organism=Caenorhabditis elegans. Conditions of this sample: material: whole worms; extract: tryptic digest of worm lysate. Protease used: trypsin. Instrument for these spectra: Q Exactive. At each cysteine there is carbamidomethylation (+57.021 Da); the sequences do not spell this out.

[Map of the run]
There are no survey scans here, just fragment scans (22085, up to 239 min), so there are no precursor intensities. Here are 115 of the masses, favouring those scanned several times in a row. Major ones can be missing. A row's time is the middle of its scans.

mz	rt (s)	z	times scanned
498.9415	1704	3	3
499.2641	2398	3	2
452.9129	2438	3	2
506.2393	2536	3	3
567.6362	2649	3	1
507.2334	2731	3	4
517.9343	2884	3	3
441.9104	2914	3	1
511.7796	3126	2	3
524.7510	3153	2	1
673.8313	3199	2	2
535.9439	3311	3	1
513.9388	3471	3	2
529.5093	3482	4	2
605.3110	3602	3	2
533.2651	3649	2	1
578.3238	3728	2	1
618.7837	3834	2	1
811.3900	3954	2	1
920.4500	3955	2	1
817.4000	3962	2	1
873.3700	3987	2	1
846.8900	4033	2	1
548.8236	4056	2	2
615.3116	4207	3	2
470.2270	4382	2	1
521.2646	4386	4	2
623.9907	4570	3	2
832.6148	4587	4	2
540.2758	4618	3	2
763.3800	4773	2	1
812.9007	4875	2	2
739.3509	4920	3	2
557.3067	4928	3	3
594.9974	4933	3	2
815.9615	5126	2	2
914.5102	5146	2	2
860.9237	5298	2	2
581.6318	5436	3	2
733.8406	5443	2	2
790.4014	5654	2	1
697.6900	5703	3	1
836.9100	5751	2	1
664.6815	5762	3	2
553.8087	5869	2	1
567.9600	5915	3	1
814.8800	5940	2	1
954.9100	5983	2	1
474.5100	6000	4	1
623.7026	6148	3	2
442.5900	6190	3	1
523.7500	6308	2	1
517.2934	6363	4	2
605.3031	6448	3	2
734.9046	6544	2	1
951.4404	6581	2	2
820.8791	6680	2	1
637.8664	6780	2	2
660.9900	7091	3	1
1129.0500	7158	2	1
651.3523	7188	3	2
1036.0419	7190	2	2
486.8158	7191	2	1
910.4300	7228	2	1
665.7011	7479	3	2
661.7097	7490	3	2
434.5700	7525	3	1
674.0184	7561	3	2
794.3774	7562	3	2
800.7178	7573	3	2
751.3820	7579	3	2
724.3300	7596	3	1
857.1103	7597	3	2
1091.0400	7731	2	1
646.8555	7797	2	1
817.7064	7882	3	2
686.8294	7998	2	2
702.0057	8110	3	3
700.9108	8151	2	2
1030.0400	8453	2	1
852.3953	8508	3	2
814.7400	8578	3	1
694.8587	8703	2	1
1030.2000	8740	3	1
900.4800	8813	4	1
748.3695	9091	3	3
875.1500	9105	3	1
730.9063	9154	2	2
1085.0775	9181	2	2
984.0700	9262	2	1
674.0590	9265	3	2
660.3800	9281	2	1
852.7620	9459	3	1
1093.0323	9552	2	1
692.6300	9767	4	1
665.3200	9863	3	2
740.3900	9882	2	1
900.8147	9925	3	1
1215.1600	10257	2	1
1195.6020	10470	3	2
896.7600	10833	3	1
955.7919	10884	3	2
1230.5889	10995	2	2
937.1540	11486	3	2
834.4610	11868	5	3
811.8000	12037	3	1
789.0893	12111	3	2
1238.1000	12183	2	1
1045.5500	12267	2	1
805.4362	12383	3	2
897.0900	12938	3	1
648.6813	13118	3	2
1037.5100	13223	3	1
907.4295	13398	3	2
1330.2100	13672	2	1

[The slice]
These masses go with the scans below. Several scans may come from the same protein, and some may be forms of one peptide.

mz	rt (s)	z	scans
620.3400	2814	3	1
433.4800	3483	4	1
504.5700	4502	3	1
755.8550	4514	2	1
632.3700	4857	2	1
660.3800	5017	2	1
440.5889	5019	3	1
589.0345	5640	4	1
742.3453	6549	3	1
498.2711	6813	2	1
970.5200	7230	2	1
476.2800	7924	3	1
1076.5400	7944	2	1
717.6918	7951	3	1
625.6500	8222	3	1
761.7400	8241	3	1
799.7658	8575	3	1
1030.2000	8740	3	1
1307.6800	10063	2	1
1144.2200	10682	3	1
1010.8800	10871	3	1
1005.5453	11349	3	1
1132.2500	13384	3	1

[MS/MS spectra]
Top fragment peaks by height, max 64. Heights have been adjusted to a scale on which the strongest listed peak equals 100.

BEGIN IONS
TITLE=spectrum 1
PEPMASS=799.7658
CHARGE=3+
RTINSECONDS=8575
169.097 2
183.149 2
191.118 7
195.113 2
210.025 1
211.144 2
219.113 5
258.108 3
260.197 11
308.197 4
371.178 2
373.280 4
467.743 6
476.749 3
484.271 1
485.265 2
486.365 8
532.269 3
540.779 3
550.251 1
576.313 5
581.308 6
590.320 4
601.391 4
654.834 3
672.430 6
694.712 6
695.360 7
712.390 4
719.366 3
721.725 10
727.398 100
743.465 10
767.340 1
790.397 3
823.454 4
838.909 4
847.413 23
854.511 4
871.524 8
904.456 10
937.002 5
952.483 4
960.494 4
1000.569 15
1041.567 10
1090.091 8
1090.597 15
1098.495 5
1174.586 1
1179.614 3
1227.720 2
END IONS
Peptide: FAPPLCINKEQVEQAADIIIK (0.99)
From: Probable ornithine aminotransferase, mitochondrial (oatr-1, Q18040)
Assigned peaks: y(19)++ isotope at 1090.597, y(9)+ at 1000.569, y(2)+ at 260.197, y(7)+ at 743.465, y(19)++ at 1090.091, y(4)+ at 486.365, y(8)+ at 871.524, a(2)+ at 191.118, y(6)+ at 672.430, internal PPLCI at 581.308, y(18)+++ at 694.712, b(2)+ at 219.113, y(3)+ at 373.280, internal PPL at 308.197, y(5)+ at 601.391, internal AAD at 258.108

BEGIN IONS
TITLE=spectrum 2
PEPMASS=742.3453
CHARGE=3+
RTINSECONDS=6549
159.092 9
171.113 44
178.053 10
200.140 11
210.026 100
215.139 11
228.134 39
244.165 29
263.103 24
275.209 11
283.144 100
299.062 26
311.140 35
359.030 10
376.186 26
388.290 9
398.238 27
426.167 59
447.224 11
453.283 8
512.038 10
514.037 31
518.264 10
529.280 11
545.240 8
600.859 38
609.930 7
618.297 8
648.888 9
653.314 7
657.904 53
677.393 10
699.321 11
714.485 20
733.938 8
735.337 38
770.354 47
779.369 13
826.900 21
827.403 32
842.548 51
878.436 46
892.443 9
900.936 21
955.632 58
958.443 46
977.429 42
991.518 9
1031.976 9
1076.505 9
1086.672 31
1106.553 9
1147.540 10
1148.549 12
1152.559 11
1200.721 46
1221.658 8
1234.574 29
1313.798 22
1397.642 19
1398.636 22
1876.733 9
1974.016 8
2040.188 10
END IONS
Peptide: YFDFLAAYSAVNQGHCHPK (0.99)
From: Probable ornithine aminotransferase, mitochondrial (oatr-1, Q18040)
Assigned peaks: a(2)+ at 283.144, b(3)+ at 426.167, y(14)++ at 770.354, y(8)+ at 977.429, y(6)+ at 735.337, b(2)+ at 311.140, y(15)++ isotope at 827.403, y(2)+ at 244.165, y(11)+ at 1234.574, internal DFL at 376.186, y(12)+ isotope at 1398.636, y(15)++ at 826.900, y(12)+ at 1397.642, y(10)+ isotope at 1148.549, internal DFLA at 447.224, y(12)++ at 699.321, y(10)+ at 1147.540, y(9)+ at 1076.505
Probable co-eluting peptide: AVINMLQVNILKK/2 at m/z 742.46, with b(2)+ at 171.113, y(2)+ at 275.209, y(3)+ at 388.290, b(4)+ at 398.238, b(5)+ at 529.280, y(6)+ at 714.485, y(7)+ at 842.548, y(8)+ at 955.632, y(9)+ at 1086.672, y(11)+ at 1313.798

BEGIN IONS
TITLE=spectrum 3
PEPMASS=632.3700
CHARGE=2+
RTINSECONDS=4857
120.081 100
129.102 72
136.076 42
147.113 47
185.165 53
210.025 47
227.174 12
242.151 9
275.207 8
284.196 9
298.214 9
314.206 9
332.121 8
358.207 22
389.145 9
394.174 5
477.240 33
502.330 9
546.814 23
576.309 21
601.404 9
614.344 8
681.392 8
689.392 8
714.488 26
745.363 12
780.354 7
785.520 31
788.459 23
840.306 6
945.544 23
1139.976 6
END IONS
Peptide: GLFCAIVINKK isolated at M+1 (0.99)
From: Probable ornithine aminotransferase, mitochondrial (oatr-1, Q18040)
Assigned peaks: imm F at 120.081, y(1)-H2O+ at 129.102, y(1)+ at 147.113, y(7)+ at 785.520, y(6)+ at 714.488, y(8)+ at 945.544, y(9)++ at 546.814, y(4)+ at 502.330, y(5)+ at 601.404, internal AIV at 284.196, y(2)+ at 275.207

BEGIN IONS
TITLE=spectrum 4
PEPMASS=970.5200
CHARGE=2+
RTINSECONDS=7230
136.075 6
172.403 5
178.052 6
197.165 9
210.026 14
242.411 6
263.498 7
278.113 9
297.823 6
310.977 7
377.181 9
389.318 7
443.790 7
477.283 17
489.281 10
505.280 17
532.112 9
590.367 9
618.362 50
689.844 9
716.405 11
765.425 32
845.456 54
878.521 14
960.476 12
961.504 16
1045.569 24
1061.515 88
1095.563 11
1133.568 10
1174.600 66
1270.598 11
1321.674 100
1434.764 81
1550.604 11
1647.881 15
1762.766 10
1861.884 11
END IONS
Peptide: KYNVLFITDEVQSGLGR isolated at M+1 (0.99)
From: Probable ornithine aminotransferase, mitochondrial (oatr-1, Q18040)
Assigned peaks: y(12)+ at 1321.674, y(10)+ at 1061.515, y(13)+ at 1434.764, y(11)+ at 1174.600, y(8)+ at 845.456, b(5)+ at 618.362, b(6)+ at 765.425, b(4)+ at 505.280, a(4)+ at 477.283, prec-NH3++ at 961.504, y(15)+ at 1647.881, b(7)+ at 878.521, y(9)+ at 960.476, y(7)+ at 716.405, y(5)+ at 489.281, internal YN at 278.113, a(5)+ at 590.367, internal YNV at 377.181, imm Y at 136.075

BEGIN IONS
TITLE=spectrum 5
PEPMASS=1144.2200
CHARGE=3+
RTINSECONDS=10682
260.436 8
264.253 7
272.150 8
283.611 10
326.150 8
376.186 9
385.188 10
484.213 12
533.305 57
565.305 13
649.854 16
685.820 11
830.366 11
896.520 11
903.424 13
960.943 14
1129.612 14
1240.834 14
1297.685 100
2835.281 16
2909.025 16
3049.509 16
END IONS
Peptide: N[Deamidated]VCTSGFHVENAADGVFLDVPAPWEAIPFAAK (0.25); alternatively NVCTSGFHVEN[Deamidated]AADGVFLDVPAPWEAIPFAAK (0.20); alternatively NVCTSGFHVENAADGVFLDVPAPWEAIPFAAK isolated at M+1 (0.15)
Either deamidation, or the instrument picked a heavier isotope.
From: tRNA (adenine(58)-N(1))-methyltransferase catalytic subunit TRMT61A (CELE_W02A11.1, G5EGR8), if the peptide is right
Assigned peaks, taking the likeliest candidate: y(12)+ at 1297.685, y(5)+ at 533.305, y(10)+ at 1129.612, y(10)++ at 565.305, b(16)++ at 830.366, internal FLD at 376.186

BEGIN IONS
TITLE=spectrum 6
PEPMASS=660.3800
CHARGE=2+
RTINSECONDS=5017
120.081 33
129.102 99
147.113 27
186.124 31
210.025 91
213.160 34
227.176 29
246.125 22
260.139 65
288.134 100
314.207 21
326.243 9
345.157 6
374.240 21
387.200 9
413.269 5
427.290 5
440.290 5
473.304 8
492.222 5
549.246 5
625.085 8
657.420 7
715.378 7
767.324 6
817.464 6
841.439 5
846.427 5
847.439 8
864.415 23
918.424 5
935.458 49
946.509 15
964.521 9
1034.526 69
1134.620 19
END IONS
Peptide: GKGLFCAIVINK (0.99)
From: Probable ornithine aminotransferase, mitochondrial (oatr-1, Q18040)
Assigned peaks: y(1)-H2O+ at 129.102, imm F at 120.081, b(2)+ at 186.124, y(1)+ at 147.113, y(3)+ at 374.240, y(10)+ at 1134.620, b(9)+ at 946.509, y(8)+ at 964.521, internal IVI at 326.243, b(8)+ at 847.439, y(4)+ at 473.304, y(6)+ at 657.420, internal CAI at 345.157, y(7)+ at 817.464, internal LFCA at 492.222

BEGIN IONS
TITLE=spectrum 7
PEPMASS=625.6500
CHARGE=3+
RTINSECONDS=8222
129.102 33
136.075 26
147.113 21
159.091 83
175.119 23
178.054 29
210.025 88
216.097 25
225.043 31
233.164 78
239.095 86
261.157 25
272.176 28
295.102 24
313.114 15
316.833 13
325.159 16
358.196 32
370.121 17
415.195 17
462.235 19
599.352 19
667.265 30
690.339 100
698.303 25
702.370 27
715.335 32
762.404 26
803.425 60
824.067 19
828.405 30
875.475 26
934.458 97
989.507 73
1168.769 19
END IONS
Peptide: KEDIDNLLTMNNLWR (0.90)
From: Suppressor of Ty 6 homolog (emb-5, P34703)
Assigned peaks: y(7)+ at 934.458, imm W at 159.091, b(7)+ at 828.405, y(5)+ at 702.370, b(6)-NH3+ at 698.303, y(1)+ at 175.119
Probable co-eluting peptide: LFWLDLSNNK/2 at m/z 625.33, with y(1)+ at 147.113, y(2)+ at 261.157, y(4)+ at 462.235, y(6)+ at 690.339, y(7)+ at 803.425, b(8)+ at 989.507

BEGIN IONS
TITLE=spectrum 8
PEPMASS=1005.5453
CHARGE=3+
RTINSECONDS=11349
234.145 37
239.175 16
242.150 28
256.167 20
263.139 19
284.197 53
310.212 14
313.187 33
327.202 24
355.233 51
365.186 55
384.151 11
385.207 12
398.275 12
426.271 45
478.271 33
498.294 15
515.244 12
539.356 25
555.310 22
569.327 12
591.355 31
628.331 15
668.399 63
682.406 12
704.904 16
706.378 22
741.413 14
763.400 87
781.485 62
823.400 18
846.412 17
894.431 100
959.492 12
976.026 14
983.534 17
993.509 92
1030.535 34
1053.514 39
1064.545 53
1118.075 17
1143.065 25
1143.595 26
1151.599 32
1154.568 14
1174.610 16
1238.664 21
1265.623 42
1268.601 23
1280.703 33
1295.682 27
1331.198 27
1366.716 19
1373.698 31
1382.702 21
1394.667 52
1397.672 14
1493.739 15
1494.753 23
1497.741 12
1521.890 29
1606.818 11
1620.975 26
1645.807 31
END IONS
Peptide: VAIAALEILQEEKLVENSAVMGDLLMSK (0.99)
From: Probable ornithine aminotransferase, mitochondrial (oatr-1, Q18040)
Assigned peaks: y(8)+ at 894.431, y(9)+ at 993.509, y(7)+ at 763.400, b(7)+ at 668.399, b(8)+ at 781.485, y(3)+ at 365.186, y(10)+ at 1064.545, b(3)+ at 284.197, y(13)+ at 1394.667, b(4)+ at 355.233, b(5)+ at 426.271, y(12)+ at 1265.623, y(2)+ at 234.145, y(4)+ at 478.271, b(12)+ at 1280.703, y(11)+ at 1151.599, y(5)+ at 591.355, b(14)+ at 1521.890, internal LQ at 242.150, b(15)+ at 1620.975, b(6)+ at 539.356, internal AIAA at 327.202, y(14)+ isotope at 1494.753, y(6)+ at 706.378, internal AIA at 256.167, b(13)++ at 704.904, y(14)+ at 1493.739, b(18)++ at 976.026, internal QEEK at 515.244, a(5)+ at 398.275, internal AALE at 385.207, y(15)+ at 1606.818

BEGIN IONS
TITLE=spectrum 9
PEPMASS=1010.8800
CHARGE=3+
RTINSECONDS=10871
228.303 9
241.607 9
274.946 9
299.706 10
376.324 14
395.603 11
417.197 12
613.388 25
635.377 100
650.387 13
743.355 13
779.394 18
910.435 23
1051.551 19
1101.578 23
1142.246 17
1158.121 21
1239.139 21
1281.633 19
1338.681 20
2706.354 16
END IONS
Compared with scan 8, the neutral mass is about 16.00 Da heavier. Moved by the same mass: scan 8's y(7)+ to 779.394, y(8)+ to 910.435, y(12)+ to 1281.633.
Peptide: VAIAALEILQEEKLVENSAVMGDLLM[Oxidation]SK (0.60)
From: Probable ornithine aminotransferase, mitochondrial (oatr-1, Q18040), if the peptide is right
Assigned peaks: y(8)+ at 910.435, y(24)++ at 1338.681, y(12)+ at 1281.633, y(7)+ at 779.394, b(7)-H2O+ at 650.387

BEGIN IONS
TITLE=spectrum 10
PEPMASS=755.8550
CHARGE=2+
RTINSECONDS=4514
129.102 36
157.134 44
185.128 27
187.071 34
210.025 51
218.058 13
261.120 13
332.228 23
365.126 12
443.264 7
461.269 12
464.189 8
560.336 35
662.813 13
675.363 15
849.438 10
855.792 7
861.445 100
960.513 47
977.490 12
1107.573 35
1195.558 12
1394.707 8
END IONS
Peptide: GEGCFVWDVEGKK (0.99)
From: Probable ornithine aminotransferase, mitochondrial (oatr-1, Q18040)
Assigned peaks: y(7)+ at 861.445, y(8)+ at 960.513, y(1)-H2O+ at 129.102, y(9)+ at 1107.573, y(5)+ at 560.336, b(2)+ at 187.071, y(3)+ at 332.228, y(6)+ at 675.363, internal GC at 218.058, y(11)++ at 662.813, y(4)+ at 461.269, internal GCF at 365.126, y(4)-H2O+ at 443.264

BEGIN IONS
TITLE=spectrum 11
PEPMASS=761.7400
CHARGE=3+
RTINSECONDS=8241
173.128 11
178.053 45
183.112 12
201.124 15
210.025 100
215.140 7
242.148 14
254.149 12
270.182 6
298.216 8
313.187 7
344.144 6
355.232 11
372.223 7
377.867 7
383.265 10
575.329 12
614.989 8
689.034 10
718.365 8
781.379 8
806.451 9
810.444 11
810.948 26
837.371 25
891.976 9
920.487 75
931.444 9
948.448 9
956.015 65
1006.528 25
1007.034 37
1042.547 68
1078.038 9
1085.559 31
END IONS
Peptide: LSATAGYVYILRPTSDLWTR (0.90)
From: tRNA (adenine(58)-N(1))-methyltransferase catalytic subunit TRMT61A (CELE_W02A11.1, G5EGR8)
Assigned peaks: y(15)++ at 920.487, y(16)++ at 956.015, y(17)++ isotope at 1007.034, y(19)++ at 1085.559, y(17)++ at 1006.528, b(2)+ at 201.124, y(4)+ at 575.329, b(2)-H2O+ at 183.112, b(3)-H2O+ at 254.149, y(13)++ at 810.444, a(2)+ at 173.128, y(14)++ at 891.976

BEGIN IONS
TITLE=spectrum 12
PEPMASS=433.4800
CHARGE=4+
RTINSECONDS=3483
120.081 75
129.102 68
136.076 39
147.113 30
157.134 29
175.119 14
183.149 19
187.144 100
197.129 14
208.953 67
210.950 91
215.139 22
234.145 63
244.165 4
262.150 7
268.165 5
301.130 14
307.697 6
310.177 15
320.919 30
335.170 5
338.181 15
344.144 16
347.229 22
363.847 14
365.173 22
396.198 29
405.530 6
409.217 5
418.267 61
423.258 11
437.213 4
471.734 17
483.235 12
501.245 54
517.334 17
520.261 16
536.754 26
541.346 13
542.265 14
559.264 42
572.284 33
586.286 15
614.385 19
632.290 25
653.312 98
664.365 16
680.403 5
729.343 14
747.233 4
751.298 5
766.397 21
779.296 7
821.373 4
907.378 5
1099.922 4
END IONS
Peptide: FGCHNYKPLPVALSK (0.99)
From: Probable ornithine aminotransferase, mitochondrial (oatr-1, Q18040)
Assigned peaks: imm F at 120.081, y(1)-H2O+ at 129.102, y(2)+ at 234.145, y(4)+ at 418.267, b(9)++ at 559.264, imm Y at 136.076, y(1)+ at 147.113, y(3)+ at 347.229, y(6)+ at 614.385, y(5)+ at 517.334, b(6)+ at 779.296, b(10)+++ at 405.530, y(6)++ at 307.697, internal PVA at 268.165, a(6)+ at 751.298

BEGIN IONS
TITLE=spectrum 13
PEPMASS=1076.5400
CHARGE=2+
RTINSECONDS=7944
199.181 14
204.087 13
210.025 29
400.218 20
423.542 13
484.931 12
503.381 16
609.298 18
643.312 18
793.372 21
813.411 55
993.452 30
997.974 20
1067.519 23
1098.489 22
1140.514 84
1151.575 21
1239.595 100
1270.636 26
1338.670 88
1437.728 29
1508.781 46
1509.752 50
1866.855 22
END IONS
Peptide: GVKDNEAVVVFAENNFWGR isolated at M+1 (0.99)
From: Probable ornithine aminotransferase, mitochondrial (oatr-1, Q18040)
Assigned peaks: y(10)+ at 1239.595, y(11)+ at 1338.670, y(9)+ at 1140.514, b(8)+ at 813.411, y(13)+ at 1508.781, y(8)+ at 993.452, y(12)+ at 1437.728, prec-NH3++ at 1067.519, y(16)+ at 1866.855, y(6)+ at 793.372, b(4)+ at 400.218, y(17)++ at 997.974, b(6)+ at 643.312

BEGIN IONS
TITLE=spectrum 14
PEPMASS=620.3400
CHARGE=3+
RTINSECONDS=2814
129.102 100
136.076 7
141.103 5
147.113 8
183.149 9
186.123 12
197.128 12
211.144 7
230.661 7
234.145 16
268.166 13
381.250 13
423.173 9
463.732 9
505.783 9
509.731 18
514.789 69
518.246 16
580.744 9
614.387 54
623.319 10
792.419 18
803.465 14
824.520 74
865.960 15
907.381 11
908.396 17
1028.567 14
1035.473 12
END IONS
Against scan 12, the neutral mass is about 128.11 Da heavier. The peaks in common include scan 12's y(1)+, y(2)+ and y(6)+. Moved by the same mass, divided by the ion's charge: that scan's b(9)++ to 623.319 (b(10)++ here).
Peptide: KFGCHNYKPLPVALSK (0.90)
From: Probable ornithine aminotransferase, mitochondrial (oatr-1, Q18040)
Assigned peaks: y(1)-H2O+ at 129.102, y(8)+ at 824.520, y(6)+ at 614.387, b(8)-NH3++ at 509.731, y(14)++ at 792.419, y(2)+ at 234.145, b(8)++ at 518.246, y(15)++ at 865.960, internal LPVA at 381.250, internal PVA at 268.166, b(8)+ at 1035.473, internal PV at 197.128, b(7)+ at 907.381, b(10)++ at 623.319, internal PL-CO at 183.149, y(1)+ at 147.113, internal PL at 211.144, imm Y at 136.076

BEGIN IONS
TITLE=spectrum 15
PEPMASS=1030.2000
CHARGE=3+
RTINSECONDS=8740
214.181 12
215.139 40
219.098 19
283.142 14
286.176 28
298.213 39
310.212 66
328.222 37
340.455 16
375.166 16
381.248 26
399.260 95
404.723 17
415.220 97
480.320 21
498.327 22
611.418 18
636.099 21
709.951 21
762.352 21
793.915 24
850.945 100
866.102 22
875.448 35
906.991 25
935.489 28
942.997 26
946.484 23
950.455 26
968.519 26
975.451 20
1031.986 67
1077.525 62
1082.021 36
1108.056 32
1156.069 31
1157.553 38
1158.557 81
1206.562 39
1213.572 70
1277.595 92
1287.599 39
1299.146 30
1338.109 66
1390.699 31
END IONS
Peptide: ITIAIVYPYSQPTHTGYLTHATMLPVAE isolated at M+1 (0.85)
From: tRNA (adenine(58)-N(1))-methyltransferase catalytic subunit TRMT61A (CELE_W02A11.1, G5EGR8)
Assigned peaks: y(4)+ at 415.220, b(4)+ at 399.260, b(3)-H2O+ at 310.212, b(2)+ at 215.139, internal IAI at 298.213, y(21)++ at 1157.553, b(3)+ at 328.222, internal TIA at 286.176, b(4)-H2O+ at 381.248, y(2)+ at 219.098, b(6)+ at 611.418

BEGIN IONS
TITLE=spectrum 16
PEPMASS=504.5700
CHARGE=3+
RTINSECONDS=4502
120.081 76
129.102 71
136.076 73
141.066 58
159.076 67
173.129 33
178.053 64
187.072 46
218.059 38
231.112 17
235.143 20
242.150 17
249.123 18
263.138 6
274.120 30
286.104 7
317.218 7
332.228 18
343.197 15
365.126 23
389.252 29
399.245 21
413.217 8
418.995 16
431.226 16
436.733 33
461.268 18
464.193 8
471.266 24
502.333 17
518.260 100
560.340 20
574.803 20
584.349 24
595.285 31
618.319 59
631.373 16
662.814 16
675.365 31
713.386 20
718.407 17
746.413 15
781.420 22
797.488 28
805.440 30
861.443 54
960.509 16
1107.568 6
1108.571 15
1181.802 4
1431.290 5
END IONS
Peptide: GEGCFVWDVEGKK isolated at M+1 (0.99)
From: Probable ornithine aminotransferase, mitochondrial (oatr-1, Q18040)
Assigned peaks: imm F at 120.081, y(1)-H2O+ at 129.102, a(2)+ at 159.076, y(7)+ at 861.443, b(2)+ at 187.072, y(6)+ at 675.365, internal GCF at 365.126, y(5)+ at 560.340, y(4)+ at 461.268, y(3)+ at 332.228, y(8)+ at 960.509, y(7)++ at 431.226, y(11)++ at 662.814, y(9)+ isotope at 1108.571, internal GCFV at 464.193, y(9)+ at 1107.568

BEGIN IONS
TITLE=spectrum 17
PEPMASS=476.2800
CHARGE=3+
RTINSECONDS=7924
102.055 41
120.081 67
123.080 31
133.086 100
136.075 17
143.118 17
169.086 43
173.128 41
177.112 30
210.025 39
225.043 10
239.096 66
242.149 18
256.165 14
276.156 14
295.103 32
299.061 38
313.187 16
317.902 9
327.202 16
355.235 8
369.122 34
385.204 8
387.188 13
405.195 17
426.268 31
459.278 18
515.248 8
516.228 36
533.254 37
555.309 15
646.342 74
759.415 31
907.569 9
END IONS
Peptide: VAIAALEILQEEK (0.90)
From: Probable ornithine aminotransferase, mitochondrial (oatr-1, Q18040)
Assigned peaks: y(5)+ at 646.342, imm E at 102.055, y(4)+ at 533.254, y(4)-NH3+ at 516.228, y(6)+ at 759.415, b(5)+ at 426.268, a(2)+ at 143.118, y(3)+ at 405.195, internal AIAA at 327.202, y(2)+ at 276.156, internal AIA at 256.165, y(3)-H2O+ at 387.188, b(4)+ at 355.235, internal AALE at 385.204, y(4)-H2O+ at 515.248

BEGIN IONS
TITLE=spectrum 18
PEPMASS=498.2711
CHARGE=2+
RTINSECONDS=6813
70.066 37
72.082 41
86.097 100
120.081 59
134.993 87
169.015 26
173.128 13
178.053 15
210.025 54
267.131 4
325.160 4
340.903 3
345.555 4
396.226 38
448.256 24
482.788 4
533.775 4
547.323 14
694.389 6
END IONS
Peptide: FGPFVPGFK (0.99)
From: Probable ornithine aminotransferase, mitochondrial (oatr-1, Q18040)
Assigned peaks: imm F at 120.081, imm V at 72.082, y(7)++ at 396.226, imm P at 70.066, y(4)+ at 448.256, y(5)+ at 547.323, y(6)+ at 694.389

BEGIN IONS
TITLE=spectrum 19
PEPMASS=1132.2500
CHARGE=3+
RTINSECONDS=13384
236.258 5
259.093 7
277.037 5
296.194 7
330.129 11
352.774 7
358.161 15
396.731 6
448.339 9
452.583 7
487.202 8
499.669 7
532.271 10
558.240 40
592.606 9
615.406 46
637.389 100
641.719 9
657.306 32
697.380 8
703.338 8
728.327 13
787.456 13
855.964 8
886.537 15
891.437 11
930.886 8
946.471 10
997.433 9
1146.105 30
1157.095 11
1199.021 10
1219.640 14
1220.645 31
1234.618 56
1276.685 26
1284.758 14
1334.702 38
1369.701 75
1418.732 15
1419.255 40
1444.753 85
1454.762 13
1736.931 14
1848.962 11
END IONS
Peptide: DLEEAVADLFSQNLIYKPIPVFLMDNEAAK isolated at M+1 (0.65); alternatively DLEEAVADLFSQN[Deamidated]LIYKPIPVFLMDNEAAK (0.20); alternatively DLEEAVADLFSQ[Deamidated]NLIYKPIPVFLMDNEAAK (0.05)
Either deamidation, or the instrument picked a heavier isotope.
From: Suppressor of Ty 6 homolog (emb-5, P34703)
Assigned peaks, taking the likeliest candidate: y(13)+ at 1444.753, y(11)+ at 1234.618, b(5)+ at 558.240, b(6)+ at 657.306, y(20)++ at 1146.105, b(3)+ at 358.161, y(25)++ at 1418.732, y(21)++ at 1219.640, y(8)+ at 891.437, internal EEA at 330.129, y(16)+ at 1848.962, y(5)+ at 532.271, b(4)+ at 487.202

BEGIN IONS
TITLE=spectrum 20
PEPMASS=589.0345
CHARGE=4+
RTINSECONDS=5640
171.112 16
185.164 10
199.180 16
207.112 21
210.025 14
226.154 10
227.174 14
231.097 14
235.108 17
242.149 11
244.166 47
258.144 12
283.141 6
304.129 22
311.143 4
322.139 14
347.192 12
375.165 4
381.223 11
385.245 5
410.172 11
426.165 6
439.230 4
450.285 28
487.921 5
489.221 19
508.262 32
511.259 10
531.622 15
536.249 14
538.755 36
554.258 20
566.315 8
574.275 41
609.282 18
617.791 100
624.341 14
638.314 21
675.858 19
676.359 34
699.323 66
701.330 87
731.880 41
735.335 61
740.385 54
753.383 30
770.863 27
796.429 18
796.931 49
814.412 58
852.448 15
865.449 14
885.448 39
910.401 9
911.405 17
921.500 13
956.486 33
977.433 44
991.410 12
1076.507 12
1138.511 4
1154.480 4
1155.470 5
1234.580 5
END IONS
Compared with scan 2, this peptide measures about 128.09 Da heavier. Shared peaks include scan 2's y(2)+, y(6)+, y(8)+, y(9)+, y(11)+ and y(12)++. Moved by the same mass: scan 2's b(2)+ to 439.230 (b(3)+ here), b(3)+ to 554.258 (b(4)+ here).
Peptide: KYFDFLAAYSAVNQGHCHPK (0.99)
From: Probable ornithine aminotransferase, mitochondrial (oatr-1, Q18040)
Assigned peaks: y(11)++ at 617.791, b(5)+ at 701.330, y(12)++ at 699.323, y(6)+ at 735.335, b(6)+ at 814.412, y(2)+ at 244.166, y(8)+ at 977.433, y(10)++ at 574.275, b(7)+ at 885.448, y(9)++ at 538.755, b(8)+ at 956.486, internal AYS-H2O at 304.129, internal AY-CO at 207.112, b(4)+ at 554.258, y(8)++ at 489.221, y(11)-NH3++ at 609.282, internal AY at 235.108, internal AV at 171.112, internal AYS at 322.139, b(4)-H2O+ at 536.249, y(9)+ at 1076.507, internal SAV at 258.144, y(3)+ at 381.223, internal FDF at 410.172, y(2)-H2O+ at 226.154, internal YFD at 426.165, y(11)+ at 1234.580, b(3)+ at 439.230
Probable co-eluting peptide: RFGFEEGSVELYAEK/3 at m/z 587.62, with y(3)+ at 347.192, b(4)+ at 508.262, b(8)+ at 910.401, b(10)+ at 1138.511

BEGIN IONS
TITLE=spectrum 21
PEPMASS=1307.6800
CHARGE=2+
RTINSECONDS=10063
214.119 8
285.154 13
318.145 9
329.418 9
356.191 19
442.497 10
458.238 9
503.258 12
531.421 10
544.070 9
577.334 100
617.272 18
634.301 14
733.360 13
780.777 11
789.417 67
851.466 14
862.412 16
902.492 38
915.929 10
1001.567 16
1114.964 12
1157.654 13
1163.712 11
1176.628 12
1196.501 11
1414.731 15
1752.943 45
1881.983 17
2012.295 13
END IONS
Peptide: NVAAFMVEPIQGEAGVVLPDPGYLK (0.99)
From: Probable ornithine aminotransferase, mitochondrial (oatr-1, Q18040)
Assigned peaks: y(5)+ at 577.334, y(7)+ at 789.417, y(17)+ at 1752.943, y(8)+ at 902.492, b(4)+ at 356.191, b(6)-NH3+ at 617.272, y(18)+ at 1881.983, b(8)+ at 862.412, y(9)+ at 1001.567, y(14)+ at 1414.731, b(6)+ at 634.301, y(11)+ at 1157.654, b(3)+ at 285.154, b(7)+ at 733.360, b(5)+ at 503.258, internal PGY at 318.145, b(2)+ at 214.119

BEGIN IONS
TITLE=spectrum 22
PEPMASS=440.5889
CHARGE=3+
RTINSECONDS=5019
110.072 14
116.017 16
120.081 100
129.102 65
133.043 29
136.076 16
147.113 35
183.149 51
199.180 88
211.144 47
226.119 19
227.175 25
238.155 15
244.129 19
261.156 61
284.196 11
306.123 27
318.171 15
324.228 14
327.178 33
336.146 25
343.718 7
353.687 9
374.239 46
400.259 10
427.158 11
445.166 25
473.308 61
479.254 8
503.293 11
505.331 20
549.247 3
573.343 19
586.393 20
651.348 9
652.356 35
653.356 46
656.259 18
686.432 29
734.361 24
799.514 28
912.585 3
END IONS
Same neutral mass as scan 6, at another charge and at about the same time. The peaks in common include scan 6's y(1)+, y(3)+ and y(4)+.
Peptide: GKGLFCAIVINK (0.99)
From: Probable ornithine aminotransferase, mitochondrial (oatr-1, Q18040)
Assigned peaks: imm F at 120.081, y(1)-H2O+ at 129.102, y(4)+ at 473.308, y(2)+ at 261.156, y(3)+ at 374.239, y(1)+ at 147.113, imm C(cam) at 133.043, b(7)+ at 734.361, y(5)+ at 586.393, b(3)-NH3+ at 226.119, y(2)-NH3+ at 244.129, b(5)+ at 503.293, internal AIV at 284.196

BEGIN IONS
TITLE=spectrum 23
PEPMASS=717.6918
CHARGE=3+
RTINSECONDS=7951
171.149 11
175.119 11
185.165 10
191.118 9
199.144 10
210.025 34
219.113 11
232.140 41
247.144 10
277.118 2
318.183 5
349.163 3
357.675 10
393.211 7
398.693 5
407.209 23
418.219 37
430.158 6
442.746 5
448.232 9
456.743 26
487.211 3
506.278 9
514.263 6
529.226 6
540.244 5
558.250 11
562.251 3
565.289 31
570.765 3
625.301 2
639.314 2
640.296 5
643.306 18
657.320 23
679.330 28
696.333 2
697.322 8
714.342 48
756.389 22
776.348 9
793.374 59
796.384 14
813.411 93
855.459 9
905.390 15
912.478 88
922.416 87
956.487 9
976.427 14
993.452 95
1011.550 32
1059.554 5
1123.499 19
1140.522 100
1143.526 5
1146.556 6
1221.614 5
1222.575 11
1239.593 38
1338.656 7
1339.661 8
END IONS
Peptide: GVKDNEAVVVFAENNFWGR (0.99)
From: Probable ornithine aminotransferase, mitochondrial (oatr-1, Q18040)
Assigned peaks: y(9)+ at 1140.522, y(8)+ at 993.452, b(8)+ at 813.411, b(9)+ at 912.478, y(7)+ at 922.416, y(6)+ at 793.374, b(7)+ at 714.342, y(2)+ at 232.140, y(10)+ at 1239.593, y(3)+ at 418.219, b(10)+ at 1011.550, y(4)+ at 565.289, y(5)+ at 679.330, b(9)++ at 456.743, b(8)++ at 407.209, y(9)-NH3+ at 1123.499, b(6)+ at 643.306, y(7)-NH3+ at 905.390, b(8)-NH3+ at 796.384, y(8)-NH3+ at 976.427, internal VV-CO at 171.149, y(1)+ at 175.119, y(10)-NH3+ at 1222.575, internal FA at 219.113, b(7)++ at 357.675, internal VV at 199.144, internal VF at 247.144, y(6)-NH3+ at 776.348, b(10)++ at 506.278, internal FA-CO at 191.118, b(9)-NH3++ at 448.232, y(11)+ isotope at 1339.661, b(7)-NH3+ at 697.322, y(11)+ at 1338.656, internal DNEA at 430.158, b(5)+ at 514.263, b(8)-NH3++ at 398.693, internal VFA at 318.183, b(7)-NH3++ at 349.163, y(9)-NH3++ at 562.251, y(9)++ at 570.765, b(7)-H2O+ at 696.333

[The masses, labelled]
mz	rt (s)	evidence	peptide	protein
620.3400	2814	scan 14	KFGCHNYKPLPVALSK	oatr-1
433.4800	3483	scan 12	FGCHNYKPLPVALSK	oatr-1
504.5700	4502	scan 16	GEGCFVWDVEGKK isolated at M+1	oatr-1
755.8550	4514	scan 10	GEGCFVWDVEGKK	oatr-1
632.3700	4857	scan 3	GLFCAIVINKK isolated at M+1	oatr-1
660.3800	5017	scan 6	GKGLFCAIVINK	oatr-1
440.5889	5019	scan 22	GKGLFCAIVINK	oatr-1
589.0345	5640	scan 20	KYFDFLAAYSAVNQGHCHPK	oatr-1
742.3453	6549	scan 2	YFDFLAAYSAVNQGHCHPK	oatr-1
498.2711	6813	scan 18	FGPFVPGFK	oatr-1
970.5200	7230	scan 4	KYNVLFITDEVQSGLGR isolated at M+1	oatr-1
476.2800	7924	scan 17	VAIAALEILQEEK	oatr-1
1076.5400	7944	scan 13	GVKDNEAVVVFAENNFWGR isolated at M+1	oatr-1
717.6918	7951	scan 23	GVKDNEAVVVFAENNFWGR	oatr-1
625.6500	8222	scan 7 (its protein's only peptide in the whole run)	KEDIDNLLTMNNLWR	emb-5 (rests on one peptide)
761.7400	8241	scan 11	LSATAGYVYILRPTSDLWTR	tRNA (adenine(58)-N(1))-methyltransferase catalytic subunit TRMT61A (G5EGR8)
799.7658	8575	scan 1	FAPPLCINKEQVEQAADIIIK	oatr-1
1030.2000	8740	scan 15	ITIAIVYPYSQPTHTGYLTHATMLPVAE isolated at M+1	tRNA (adenine(58)-N(1))-methyltransferase catalytic subunit TRMT61A (G5EGR8)
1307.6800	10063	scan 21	NVAAFMVEPIQGEAGVVLPDPGYLK	oatr-1
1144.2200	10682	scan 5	N[Deamidated]VCTSGFHVENAADGVFLDVPAPWEAIPFAAK (only a guess)	tRNA (adenine(58)-N(1))-methyltransferase catalytic subunit TRMT61A (G5EGR8), if the peptide is right
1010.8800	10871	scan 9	VAIAALEILQEEKLVENSAVMGDLLM[Oxidation]SK (uncertain)	oatr-1, if the peptide is right
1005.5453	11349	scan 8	VAIAALEILQEEKLVENSAVMGDLLMSK	oatr-1
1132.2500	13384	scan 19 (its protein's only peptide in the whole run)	DLEEAVADLFSQNLIYKPIPVFLMDNEAAK isolated at M+1 (uncertain)	emb-5 (rests on one peptide)

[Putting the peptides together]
- Scans 1, 2, 3, 4, 6, 8, 10, 12, 13, 14, 16, 17, 18, 20, 21, 22 and 23: 14 peptides of Probable ornithine aminotransferase, mitochondrial (oatr-1, Q18040). These scans cover residues 30-77, 143-161, 178-186, 204-228, 236-252, 313-340, 354-366 and 393-413 of its 422 residues. Scan 9 may belong here too.
- Scans 7 and 19: 2 peptides of Suppressor of Ty 6 homolog (emb-5, P34703). These scans cover residues 375-389 and 831-860 of its 1521 residues.
- Scans 11 and 15: 2 peptides of tRNA (adenine(58)-N(1))-methyltransferase catalytic subunit TRMT61A (CELE_W02A11.1, G5EGR8). These scans cover residues 62-81 and 285-312 of its 312 residues. Scan 5 may belong here too.